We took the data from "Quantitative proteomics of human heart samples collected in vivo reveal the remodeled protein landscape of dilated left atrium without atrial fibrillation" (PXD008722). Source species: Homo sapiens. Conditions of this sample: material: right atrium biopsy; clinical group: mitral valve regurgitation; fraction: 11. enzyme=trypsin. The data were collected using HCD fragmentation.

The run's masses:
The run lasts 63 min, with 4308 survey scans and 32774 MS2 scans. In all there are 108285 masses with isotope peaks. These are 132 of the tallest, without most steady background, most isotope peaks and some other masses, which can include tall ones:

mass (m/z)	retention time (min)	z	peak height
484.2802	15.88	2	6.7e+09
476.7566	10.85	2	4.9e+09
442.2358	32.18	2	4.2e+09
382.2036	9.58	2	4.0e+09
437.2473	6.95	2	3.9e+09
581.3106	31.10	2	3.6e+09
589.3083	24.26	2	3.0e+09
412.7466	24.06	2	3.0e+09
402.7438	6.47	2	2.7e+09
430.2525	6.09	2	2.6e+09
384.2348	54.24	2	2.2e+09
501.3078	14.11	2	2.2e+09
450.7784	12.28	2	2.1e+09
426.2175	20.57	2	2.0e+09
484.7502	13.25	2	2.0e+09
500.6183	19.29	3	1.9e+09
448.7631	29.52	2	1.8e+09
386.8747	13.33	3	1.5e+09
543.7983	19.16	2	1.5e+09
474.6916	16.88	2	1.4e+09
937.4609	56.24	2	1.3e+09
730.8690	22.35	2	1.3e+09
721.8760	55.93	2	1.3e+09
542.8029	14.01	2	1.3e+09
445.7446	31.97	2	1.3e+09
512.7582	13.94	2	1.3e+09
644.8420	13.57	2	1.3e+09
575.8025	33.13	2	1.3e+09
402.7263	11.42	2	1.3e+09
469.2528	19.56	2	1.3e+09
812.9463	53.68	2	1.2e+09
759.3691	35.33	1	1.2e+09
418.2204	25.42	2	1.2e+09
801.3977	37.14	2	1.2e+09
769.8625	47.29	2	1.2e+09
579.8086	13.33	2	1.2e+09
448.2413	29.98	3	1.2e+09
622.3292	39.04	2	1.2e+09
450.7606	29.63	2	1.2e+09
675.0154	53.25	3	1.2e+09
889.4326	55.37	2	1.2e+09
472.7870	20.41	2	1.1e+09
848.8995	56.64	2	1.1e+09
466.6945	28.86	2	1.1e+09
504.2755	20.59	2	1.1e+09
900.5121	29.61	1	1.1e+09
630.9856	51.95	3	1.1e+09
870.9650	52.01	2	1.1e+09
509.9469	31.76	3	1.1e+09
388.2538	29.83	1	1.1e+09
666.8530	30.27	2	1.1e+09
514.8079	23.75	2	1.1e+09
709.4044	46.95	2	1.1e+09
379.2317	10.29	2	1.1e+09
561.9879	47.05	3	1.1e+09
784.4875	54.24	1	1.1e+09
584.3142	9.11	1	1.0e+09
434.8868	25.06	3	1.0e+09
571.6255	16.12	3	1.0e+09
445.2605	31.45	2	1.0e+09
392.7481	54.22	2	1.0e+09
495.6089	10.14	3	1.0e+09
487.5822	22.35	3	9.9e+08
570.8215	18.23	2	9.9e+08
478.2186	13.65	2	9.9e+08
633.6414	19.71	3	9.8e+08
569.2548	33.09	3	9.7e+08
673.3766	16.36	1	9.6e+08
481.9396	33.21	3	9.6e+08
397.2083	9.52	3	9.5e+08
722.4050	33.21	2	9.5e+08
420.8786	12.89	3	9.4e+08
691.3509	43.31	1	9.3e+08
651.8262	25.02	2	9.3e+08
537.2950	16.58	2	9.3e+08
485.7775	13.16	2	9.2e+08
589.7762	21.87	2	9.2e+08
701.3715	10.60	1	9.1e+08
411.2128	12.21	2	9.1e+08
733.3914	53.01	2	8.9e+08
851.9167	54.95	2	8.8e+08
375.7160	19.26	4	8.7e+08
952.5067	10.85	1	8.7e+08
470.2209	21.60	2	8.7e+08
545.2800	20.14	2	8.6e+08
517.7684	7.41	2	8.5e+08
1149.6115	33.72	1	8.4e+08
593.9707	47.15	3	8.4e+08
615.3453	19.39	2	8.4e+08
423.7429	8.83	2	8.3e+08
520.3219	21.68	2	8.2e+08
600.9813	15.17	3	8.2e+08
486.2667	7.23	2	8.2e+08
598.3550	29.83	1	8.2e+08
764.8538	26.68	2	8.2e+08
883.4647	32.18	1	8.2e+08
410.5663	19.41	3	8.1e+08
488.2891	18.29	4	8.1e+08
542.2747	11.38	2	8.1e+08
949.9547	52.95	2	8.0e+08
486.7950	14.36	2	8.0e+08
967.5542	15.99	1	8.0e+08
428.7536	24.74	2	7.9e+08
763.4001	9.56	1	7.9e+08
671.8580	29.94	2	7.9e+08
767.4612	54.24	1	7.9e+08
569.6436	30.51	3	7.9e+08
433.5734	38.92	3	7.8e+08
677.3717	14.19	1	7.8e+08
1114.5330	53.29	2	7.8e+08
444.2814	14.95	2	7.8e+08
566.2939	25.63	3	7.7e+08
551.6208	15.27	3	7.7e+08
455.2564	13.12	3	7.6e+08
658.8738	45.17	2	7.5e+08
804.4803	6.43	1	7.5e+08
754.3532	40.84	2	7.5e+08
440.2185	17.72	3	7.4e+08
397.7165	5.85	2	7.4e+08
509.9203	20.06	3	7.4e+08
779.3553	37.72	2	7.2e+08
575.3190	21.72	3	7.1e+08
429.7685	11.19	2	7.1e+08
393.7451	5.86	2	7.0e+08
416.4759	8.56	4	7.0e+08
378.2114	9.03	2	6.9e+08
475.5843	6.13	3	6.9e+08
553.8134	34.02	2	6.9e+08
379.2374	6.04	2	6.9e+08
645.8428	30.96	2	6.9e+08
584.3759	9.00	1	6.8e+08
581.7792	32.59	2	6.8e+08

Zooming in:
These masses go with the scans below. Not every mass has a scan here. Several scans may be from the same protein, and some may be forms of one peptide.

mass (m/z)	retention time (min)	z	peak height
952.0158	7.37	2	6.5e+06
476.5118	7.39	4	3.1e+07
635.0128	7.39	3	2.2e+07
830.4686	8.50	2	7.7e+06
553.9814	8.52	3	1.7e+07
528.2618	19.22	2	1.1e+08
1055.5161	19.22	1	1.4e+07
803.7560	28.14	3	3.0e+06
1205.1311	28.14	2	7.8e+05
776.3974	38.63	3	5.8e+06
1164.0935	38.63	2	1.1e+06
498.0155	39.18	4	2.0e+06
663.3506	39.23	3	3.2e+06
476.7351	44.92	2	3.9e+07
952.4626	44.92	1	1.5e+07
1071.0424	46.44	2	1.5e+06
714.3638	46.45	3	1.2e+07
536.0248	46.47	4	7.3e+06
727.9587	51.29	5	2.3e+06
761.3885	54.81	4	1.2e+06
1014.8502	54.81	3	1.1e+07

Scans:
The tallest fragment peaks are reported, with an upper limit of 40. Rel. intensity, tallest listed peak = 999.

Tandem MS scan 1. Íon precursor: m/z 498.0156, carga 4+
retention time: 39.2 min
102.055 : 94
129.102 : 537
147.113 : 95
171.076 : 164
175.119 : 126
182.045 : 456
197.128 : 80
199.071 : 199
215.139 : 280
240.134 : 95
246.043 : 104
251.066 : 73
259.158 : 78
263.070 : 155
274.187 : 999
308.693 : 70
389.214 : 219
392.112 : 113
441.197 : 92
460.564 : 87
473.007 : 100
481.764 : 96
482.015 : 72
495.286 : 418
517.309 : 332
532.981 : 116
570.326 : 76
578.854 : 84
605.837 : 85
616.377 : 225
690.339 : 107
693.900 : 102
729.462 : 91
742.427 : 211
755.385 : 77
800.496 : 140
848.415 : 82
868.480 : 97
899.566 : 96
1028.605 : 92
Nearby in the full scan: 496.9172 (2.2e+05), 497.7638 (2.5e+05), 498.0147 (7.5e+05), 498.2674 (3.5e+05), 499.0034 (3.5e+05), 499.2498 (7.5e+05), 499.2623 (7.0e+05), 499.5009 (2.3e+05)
Sequence: DM[Oxidation]ELPTEKEVALVKDVR as its M+1 isotope (confident, 99%)
From: Microtubule-associated protein 4 (MAP4, P27816)
Fragment annotation: 175.119 [y1]; 274.187 [y2]; 389.214 [y3]; 517.309 [y4]; 259.158 [y4^2]; 616.377 [y5]; 308.693 [y5^2]; 729.462 [y6]; 800.496 [y7]; 899.566 [y8]; 1028.605 [y9]; 578.854 [y10^2]; 693.900 [y12^2]; 742.427 [y13^2]; 495.286 [y13^3]; 532.981 [y14^3]; 263.070 [b2]; 392.112 [b3]; 199.071 [b2-CH4SO]; 441.197 [b4-CH4SO]; 481.764 [precursor-CH4SO^4]; 102.055 [Imm-E]; 482.015 [precursor-CH4SO^4 iso1]

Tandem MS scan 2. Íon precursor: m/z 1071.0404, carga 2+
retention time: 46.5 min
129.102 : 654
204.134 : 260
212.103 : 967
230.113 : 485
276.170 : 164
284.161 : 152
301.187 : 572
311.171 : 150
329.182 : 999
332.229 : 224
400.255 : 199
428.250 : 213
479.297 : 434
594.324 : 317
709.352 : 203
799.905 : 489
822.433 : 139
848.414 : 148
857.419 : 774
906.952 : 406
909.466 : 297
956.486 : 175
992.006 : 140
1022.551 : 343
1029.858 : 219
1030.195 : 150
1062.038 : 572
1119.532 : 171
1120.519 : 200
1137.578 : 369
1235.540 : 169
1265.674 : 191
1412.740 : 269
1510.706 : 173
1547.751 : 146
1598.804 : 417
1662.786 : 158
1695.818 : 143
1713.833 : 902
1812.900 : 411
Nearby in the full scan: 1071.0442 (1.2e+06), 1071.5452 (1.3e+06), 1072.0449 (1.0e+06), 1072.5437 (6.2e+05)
Sequence: GTAVVN[Deamidated]GEFKDLSLDDFKGK (confident, 99%)
From: Thioredoxin-dependent peroxide reductase, mitochondrial (PRDX3, P30048)
Fragment annotation: 204.134 [y2]; 332.229 [y3]; 479.297 [y4]; 594.324 [y5]; 709.352 [y6]; 822.433 [y7]; 909.466 [y8]; 1022.551 [y9]; 1137.578 [y10]; 1265.674 [y11]; 1412.740 [y12]; 1598.804 [y14]; 799.905 [y14^2]; 1713.833 [y15]; 857.419 [y15^2]; 1812.900 [y16]; 906.952 [y16^2]; 956.486 [y17^2]; 992.006 [y18^2]; 230.113 [b3]; 329.182 [b4]; 428.250 [b5]; 1119.532 [b11]; 1547.751 [b15]; 1662.786 [b16]; 129.102 [y1-H2O]; 1695.818 [y15-H2O]; 848.414 [y15-H2O^2]; 212.103 [b3-H2O]; 311.171 [b4-H2O]; 301.187 [a4]; 400.255 [a5]; 1062.038 [precursor-H2O^2]; 276.170 [internal-FK]

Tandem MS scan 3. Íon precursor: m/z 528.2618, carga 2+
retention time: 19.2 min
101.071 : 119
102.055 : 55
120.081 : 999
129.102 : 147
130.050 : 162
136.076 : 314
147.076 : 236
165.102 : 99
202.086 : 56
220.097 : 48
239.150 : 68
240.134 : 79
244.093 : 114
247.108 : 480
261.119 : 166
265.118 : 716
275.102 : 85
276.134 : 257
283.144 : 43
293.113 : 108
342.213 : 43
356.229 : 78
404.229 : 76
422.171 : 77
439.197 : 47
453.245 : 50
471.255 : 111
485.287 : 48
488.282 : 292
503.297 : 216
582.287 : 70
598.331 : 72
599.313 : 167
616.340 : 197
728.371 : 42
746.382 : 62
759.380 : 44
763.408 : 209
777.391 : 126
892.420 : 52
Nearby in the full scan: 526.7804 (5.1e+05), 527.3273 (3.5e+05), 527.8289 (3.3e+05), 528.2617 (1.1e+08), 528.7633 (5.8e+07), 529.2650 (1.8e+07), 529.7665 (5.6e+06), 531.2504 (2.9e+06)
Sequence: EYFQKVNQ (confident, 99%)
From: Thioredoxin-dependent peroxide reductase, mitochondrial (PRDX3, P30048)
Fragment annotation: 147.076 [y1]; 261.119 [y2]; 488.282 [y4]; 616.340 [y5]; 763.408 [y6]; 293.113 [b2]; 130.050 [y1-NH3]; 244.093 [y2-NH3]; 471.255 [y4-NH3]; 599.313 [y5-NH3]; 746.382 [y6-NH3]; 275.102 [b2-H2O]; 422.171 [b3-H2O]; 777.391 [b6-H2O]; 892.420 [b7-NH3]; 102.055 [a1]; 265.118 [a2]; 276.134 [internal-FQ]; 342.213 [internal-KVN]; 356.229 [internal-QKV]; 404.229 [internal-FQK]; 439.197 [internal-YFQ]; 503.297 [internal-FQKV]; 101.071 [Imm-Q]; 120.081 [Imm-F]; 136.076 [Imm-Y]

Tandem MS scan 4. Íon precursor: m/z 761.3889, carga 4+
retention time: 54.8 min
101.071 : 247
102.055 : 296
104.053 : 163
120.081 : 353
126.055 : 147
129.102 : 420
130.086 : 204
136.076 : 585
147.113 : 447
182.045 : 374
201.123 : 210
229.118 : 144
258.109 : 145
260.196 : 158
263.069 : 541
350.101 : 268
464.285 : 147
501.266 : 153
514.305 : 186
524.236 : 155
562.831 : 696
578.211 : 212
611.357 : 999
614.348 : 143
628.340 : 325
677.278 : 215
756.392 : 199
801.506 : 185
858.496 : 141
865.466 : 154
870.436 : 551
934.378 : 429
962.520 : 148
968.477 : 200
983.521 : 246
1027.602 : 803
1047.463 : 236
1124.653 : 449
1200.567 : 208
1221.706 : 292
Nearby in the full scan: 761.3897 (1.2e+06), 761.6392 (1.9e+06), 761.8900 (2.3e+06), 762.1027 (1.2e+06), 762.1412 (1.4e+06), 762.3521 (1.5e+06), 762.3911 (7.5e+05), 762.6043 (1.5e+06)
Sequence: DM[Oxidation]SPLSETEMALGKDVTPPPETEVVLIK (fairly confident, 90%)
From: Microtubule-associated protein 4 (MAP4, P27816)
Fragment annotation: 147.113 [y1]; 260.196 [y2]; 801.506 [y7]; 1027.602 [y9]; 514.305 [y9^2]; 1124.653 [y10]; 562.831 [y10^2]; 1221.706 [y11]; 611.357 [y11^2]; 263.069 [b2]; 350.101 [b3]; 129.102 [y1-H2O]; 130.086 [y1-NH3]; 201.123 [internal-LS]; 229.118 [internal-EV]; 102.055 [Imm-E]; 104.053 [Imm-M]
Probable co-eluting peptide: M[Oxidation]TEAEVEQLLAGQEDANGC[Carbamidomethyl]INYEAFVK/4 at m/z 762.10, with 464.285 [y4]; 578.211 [b5]; 677.278 [b6]; 756.392 [y6]; 870.436 [y7]; 934.378 [b8]; 983.521 [y8]; 1047.463 [b9]; 1200.567 [y10]

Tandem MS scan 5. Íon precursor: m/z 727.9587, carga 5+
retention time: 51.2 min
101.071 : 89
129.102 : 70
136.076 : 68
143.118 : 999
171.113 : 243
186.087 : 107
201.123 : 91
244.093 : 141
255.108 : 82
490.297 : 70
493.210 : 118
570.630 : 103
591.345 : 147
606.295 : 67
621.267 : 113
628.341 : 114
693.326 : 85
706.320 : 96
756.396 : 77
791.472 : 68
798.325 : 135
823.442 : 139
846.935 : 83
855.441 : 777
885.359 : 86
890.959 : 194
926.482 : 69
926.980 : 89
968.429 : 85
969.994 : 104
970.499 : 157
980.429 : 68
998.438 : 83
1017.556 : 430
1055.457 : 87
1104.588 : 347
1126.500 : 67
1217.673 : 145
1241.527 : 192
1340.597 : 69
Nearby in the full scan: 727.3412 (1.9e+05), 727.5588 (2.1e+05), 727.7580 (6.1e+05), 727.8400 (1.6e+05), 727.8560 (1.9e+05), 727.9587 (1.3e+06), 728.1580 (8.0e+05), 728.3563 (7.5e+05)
Sequence: GISEDSHLESLQDVGQSAAPTFM[Oxidation]ISPETVTGTGKK as its M+2 isotope (fairly confident, 90%)
From: Microtubule-associated protein 4 (MAP4, P27816)
Fragment annotation: 490.297 [y5]; 591.345 [y6]; 1017.556 [y10]; 1104.588 [y11]; 1217.673 [y12]; 756.396 [y14^2]; 855.441 [y16^2]; 570.630 [y16^3]; 890.959 [y17^2]; 926.482 [y18^2]; 969.994 [y19^2]; 171.113 [b2]; 968.429 [b9]; 1055.457 [b10]; 706.320 [b13^2]; 129.102 [y1-H2O]; 823.442 [y16-CH4SO^2]; 846.935 [y16-NH3^2]; 143.118 [a2]; 186.087 [internal-GQ]; 201.123 [internal-IS]; 244.093 [internal-QD]; 493.210 [internal-PTFM[Oxidation]]; 606.295 [internal-PTFM[Oxidation]I]; 693.326 [internal-PTFM[Oxidation]IS]; 101.071 [Imm-Q]; 926.980 [y18^2 iso1]; 970.499 [y19^2 iso1]

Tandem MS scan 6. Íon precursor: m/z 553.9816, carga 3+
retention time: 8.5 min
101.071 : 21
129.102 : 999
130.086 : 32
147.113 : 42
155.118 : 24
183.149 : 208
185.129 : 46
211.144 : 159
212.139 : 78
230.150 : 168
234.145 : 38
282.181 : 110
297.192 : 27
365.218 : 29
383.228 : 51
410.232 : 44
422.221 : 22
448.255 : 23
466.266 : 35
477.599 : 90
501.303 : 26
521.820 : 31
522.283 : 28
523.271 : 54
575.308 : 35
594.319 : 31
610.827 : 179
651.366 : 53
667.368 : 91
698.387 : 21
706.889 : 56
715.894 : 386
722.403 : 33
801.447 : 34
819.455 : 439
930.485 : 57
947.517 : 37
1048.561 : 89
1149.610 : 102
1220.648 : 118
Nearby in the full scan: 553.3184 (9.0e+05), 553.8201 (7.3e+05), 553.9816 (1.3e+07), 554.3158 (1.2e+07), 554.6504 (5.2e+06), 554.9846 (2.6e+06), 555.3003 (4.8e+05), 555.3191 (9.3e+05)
Sequence: TKPLATTQPAKTSTSK (confident, 99%)
From: Microtubule-associated protein 4 (MAP4, P27816)
Fragment annotation: 147.113 [y1]; 234.145 [y2]; 422.221 [y4]; 523.271 [y5]; 651.366 [y6]; 722.403 [y7]; 819.455 [y8]; 410.232 [y8^2]; 947.517 [y9]; 1048.561 [y10]; 1149.610 [y11]; 575.308 [y11^2]; 1220.648 [y12]; 610.827 [y12^2]; 667.368 [y13^2]; 715.894 [y14^2]; 477.599 [y14^3]; 230.150 [b2]; 129.102 [y1-H2O]; 130.086 [y1-NH3]; 801.447 [y8-H2O]; 930.485 [y9-NH3]; 706.889 [y14-H2O^2]; 212.139 [b2-H2O]; 183.149 [internal-PL-CO]; 185.129 [internal-LA]; 211.144 [internal-PL]; 282.181 [internal-PLA]; 297.192 [internal-PAK]; 383.228 [internal-PLAT]; 101.071 [Imm-Q]

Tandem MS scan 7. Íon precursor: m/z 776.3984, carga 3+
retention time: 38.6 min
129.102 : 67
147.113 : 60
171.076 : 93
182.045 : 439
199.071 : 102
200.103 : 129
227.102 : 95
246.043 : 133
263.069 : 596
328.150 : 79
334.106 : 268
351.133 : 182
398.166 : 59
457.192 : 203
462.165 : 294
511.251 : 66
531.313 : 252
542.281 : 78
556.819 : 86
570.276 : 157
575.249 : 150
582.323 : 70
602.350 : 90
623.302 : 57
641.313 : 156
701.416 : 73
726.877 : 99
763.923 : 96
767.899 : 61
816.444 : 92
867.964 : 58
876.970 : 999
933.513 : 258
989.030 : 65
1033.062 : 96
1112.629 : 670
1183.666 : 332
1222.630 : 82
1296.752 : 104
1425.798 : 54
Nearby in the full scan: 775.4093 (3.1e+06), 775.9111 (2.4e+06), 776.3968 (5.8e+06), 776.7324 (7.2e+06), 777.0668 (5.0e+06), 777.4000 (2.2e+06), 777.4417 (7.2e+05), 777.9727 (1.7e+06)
Sequence: DM[Oxidation]AQLPETEIAPAKDVAPSTVK (confident, 99%)
From: Microtubule-associated protein 4 (MAP4, P27816)
Fragment annotation: 147.113 [y1]; 531.313 [y5]; 602.350 [y6]; 701.416 [y7]; 816.444 [y8]; 1112.629 [y11]; 556.819 [y11^2]; 1183.666 [y12]; 1296.752 [y13]; 1425.798 [y14]; 763.923 [y15^2]; 876.970 [y17^2]; 933.513 [y18^2]; 1033.062 [y20^2]; 263.069 [b2]; 334.106 [b3]; 462.165 [b4]; 575.249 [b5]; 129.102 [y1-H2O]; 867.964 [y17-H2O^2]; 989.030 [y19-NH3^2]; 199.071 [b2-CH4SO]; 398.166 [b4-CH4SO]; 511.251 [b5-CH4SO]; 200.103 [internal-AQ]; 227.102 [internal-PE]; 328.150 [internal-PET]; 457.192 [internal-PETE]; 570.276 [internal-PETEI]; 582.323 [internal-PAKDVA]; 641.313 [internal-PETEIA]

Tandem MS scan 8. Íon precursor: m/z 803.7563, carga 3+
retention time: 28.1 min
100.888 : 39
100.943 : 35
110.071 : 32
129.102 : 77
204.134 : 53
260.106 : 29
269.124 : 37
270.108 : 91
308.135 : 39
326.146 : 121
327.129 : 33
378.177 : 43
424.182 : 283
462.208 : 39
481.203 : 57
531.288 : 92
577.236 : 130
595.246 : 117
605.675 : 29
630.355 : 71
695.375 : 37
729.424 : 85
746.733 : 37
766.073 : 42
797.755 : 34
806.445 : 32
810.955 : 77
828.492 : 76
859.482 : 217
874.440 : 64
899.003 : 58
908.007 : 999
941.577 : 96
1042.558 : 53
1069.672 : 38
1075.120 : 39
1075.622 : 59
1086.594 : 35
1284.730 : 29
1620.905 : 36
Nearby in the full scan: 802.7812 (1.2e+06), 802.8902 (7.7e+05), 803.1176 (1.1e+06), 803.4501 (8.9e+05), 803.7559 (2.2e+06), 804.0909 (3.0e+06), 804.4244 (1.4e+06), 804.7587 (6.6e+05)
Sequence: GGGPGPGDPPPSETHKLVVVGGGGVGK (fairly confident, 90%)
From: Ras-related protein R-Ras (RRAS, P10301)
Fragment annotation: 204.134 [y2]; 531.288 [y7]; 630.355 [y8]; 729.424 [y9]; 828.492 [y10]; 941.577 [y11]; 1069.672 [y12]; 1620.905 [y17]; 810.955 [y17^2]; 859.482 [y18^2]; 908.007 [y19^2]; 1042.558 [y22^2]; 746.733 [y24^3]; 269.124 [b4]; 326.146 [b5]; 595.246 [b8]; 129.102 [y1-H2O]; 899.003 [y19-H2O^2]; 308.135 [b5-H2O]; 462.208 [b7-H2O]; 577.236 [b8-H2O]; 797.755 [precursor-H2O^3]; 270.108 [internal-PGD]; 327.129 [internal-GPGD]; 424.182 [internal-PGPGD]; 110.071 [Imm-H]

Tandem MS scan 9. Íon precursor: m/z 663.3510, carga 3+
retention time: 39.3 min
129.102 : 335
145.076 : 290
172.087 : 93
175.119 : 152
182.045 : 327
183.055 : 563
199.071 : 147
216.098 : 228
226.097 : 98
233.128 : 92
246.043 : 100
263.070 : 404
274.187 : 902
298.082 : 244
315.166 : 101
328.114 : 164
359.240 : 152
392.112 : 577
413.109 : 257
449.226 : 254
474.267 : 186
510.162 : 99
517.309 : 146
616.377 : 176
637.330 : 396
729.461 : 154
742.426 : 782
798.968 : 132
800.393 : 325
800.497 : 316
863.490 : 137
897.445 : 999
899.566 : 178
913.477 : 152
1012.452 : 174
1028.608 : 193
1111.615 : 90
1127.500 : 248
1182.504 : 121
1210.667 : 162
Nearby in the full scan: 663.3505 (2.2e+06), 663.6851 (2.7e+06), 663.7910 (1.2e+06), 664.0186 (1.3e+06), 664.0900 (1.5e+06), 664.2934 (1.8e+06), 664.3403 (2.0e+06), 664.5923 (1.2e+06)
Sequence: DM[Oxidation]ELPTEKEVALVKDVR (confident, 99%)
From: Microtubule-associated protein 4 (MAP4, P27816)
Fragment annotation: 175.119 [y1]; 274.187 [y2]; 517.309 [y4]; 616.377 [y5]; 729.461 [y6]; 800.497 [y7]; 899.566 [y8]; 1028.608 [y9]; 742.426 [y13^2]; 798.968 [y14^2]; 863.490 [y15^2]; 263.070 [b2]; 392.112 [b3]; 199.071 [b2-CH4SO]; 328.114 [b3-CH4SO]

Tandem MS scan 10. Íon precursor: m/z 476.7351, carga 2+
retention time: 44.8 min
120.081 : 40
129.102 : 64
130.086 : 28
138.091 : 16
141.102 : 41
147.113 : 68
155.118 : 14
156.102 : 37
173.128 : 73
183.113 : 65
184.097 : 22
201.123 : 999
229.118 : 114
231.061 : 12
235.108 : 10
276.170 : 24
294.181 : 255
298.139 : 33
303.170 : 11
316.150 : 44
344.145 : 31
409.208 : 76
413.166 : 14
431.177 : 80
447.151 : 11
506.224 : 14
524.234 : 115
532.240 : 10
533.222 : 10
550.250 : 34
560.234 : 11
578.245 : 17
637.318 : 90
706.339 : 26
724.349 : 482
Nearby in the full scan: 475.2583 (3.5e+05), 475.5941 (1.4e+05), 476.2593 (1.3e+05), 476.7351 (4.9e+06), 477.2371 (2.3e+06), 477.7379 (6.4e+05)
Sequence: DLSLDDFK (confident, 99%)
From: Thioredoxin-dependent peroxide reductase, mitochondrial (PRDX3, P30048)
Fragment annotation: 147.113 [y1]; 294.181 [y2]; 409.208 [y3]; 524.234 [y4]; 637.318 [y5]; 724.349 [y6]; 229.118 [b2]; 316.150 [b3]; 129.102 [y1-H2O]; 130.086 [y1-NH3]; 276.170 [y2-H2O]; 506.224 [y4-H2O]; 706.339 [y6-H2O]; 298.139 [b3-H2O]; 201.123 [a2]; 231.061 [internal-DD]; 344.145 [internal-LDD]; 431.177 [internal-SLDD]; 120.081 [Imm-F]

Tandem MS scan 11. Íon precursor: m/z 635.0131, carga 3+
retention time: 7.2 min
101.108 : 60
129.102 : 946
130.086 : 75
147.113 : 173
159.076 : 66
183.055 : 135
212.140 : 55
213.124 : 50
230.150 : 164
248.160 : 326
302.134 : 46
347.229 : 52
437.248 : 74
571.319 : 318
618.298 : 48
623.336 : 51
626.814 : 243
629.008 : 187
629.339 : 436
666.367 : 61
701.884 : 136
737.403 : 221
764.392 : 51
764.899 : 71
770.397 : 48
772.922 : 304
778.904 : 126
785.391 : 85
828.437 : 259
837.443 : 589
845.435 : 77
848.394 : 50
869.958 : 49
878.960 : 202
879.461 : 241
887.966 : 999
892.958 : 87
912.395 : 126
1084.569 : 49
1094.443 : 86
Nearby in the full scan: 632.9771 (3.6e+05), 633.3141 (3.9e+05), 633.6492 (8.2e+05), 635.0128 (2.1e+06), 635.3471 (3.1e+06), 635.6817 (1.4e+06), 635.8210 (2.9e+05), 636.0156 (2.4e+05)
Sequence: KTEAAATTRKPESNAVTK (confident, 99%)
From: Microtubule-associated protein 4 (MAP4, P27816)
Fragment annotation: 147.113 [y1]; 248.160 [y2]; 347.229 [y3]; 845.435 [y8]; 666.367 [y12^2]; 701.884 [y13^2]; 737.403 [y14^2]; 772.922 [y15^2]; 837.443 [y16^2]; 887.966 [y17^2]; 230.150 [b2]; 778.904 [b15^2]; 828.437 [b16^2]; 878.960 [b17^2]; 129.102 [y1-H2O]; 130.086 [y1-NH3]; 879.461 [y17-NH3^2]; 212.140 [b2-H2O]; 213.124 [b2-NH3]; 770.397 [b15-NH3^2]; 869.958 [b17-H2O^2]; 101.108 [a1]; 629.008 [precursor-H2O^3]; 629.339 [precursor-NH3^3]; 302.134 [internal-TEA]

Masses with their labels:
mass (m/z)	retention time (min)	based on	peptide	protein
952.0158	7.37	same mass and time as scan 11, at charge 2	KTEAAATTRKPESNAVTK	MAP4
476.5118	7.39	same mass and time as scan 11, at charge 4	KTEAAATTRKPESNAVTK	MAP4
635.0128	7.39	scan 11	KTEAAATTRKPESNAVTK	MAP4
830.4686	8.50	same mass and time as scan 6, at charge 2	TKPLATTQPAKTSTSK	MAP4
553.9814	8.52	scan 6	TKPLATTQPAKTSTSK	MAP4
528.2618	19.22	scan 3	EYFQKVNQ	PRDX3
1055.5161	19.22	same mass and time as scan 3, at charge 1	EYFQKVNQ	PRDX3
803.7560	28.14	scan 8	GGGPGPGDPPPSETHKLVVVGGGGVGK	RRAS
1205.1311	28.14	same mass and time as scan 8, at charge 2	GGGPGPGDPPPSETHKLVVVGGGGVGK	RRAS
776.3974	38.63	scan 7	DM[Oxidation]AQLPETEIAPAKDVAPSTVK	MAP4
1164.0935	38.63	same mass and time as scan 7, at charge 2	DM[Oxidation]AQLPETEIAPAKDVAPSTVK	MAP4
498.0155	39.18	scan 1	DM[Oxidation]ELPTEKEVALVKDVR as its M+1 isotope	MAP4
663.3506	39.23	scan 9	DM[Oxidation]ELPTEKEVALVKDVR	MAP4
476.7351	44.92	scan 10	DLSLDDFK	PRDX3
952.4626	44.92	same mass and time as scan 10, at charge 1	DLSLDDFK	PRDX3
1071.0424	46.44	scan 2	GTAVVN[Deamidated]GEFKDLSLDDFKGK	PRDX3
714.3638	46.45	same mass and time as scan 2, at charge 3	GTAVVN[Deamidated]GEFKDLSLDDFKGK	PRDX3
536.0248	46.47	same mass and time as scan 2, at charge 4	GTAVVN[Deamidated]GEFKDLSLDDFKGK	PRDX3
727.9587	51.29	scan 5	GISEDSHLESLQDVGQSAAPTFM[Oxidation]ISPETVTGTGKK as its M+2 isotope	MAP4
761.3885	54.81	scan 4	DM[Oxidation]SPLSETEMALGKDVTPPPETEVVLIK	MAP4
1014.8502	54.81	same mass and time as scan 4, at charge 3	DM[Oxidation]SPLSETEMALGKDVTPPPETEVVLIK	MAP4

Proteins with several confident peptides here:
- Scans 1, 4, 5, 6, 7, 9 and 11: 6 peptides of Microtubule-associated protein 4 (MAP4, P27816). These scans cover residues 305-321, 477-498, 505-532, 600-634, 701-716 and 959-976 of its 1152 residues.
- Scans 2, 3 and 10: 3 peptides of Thioredoxin-dependent peroxide reductase, mitochondrial (PRDX3, P30048). These scans cover residues 74-93 and 249-256 of its 256 residues.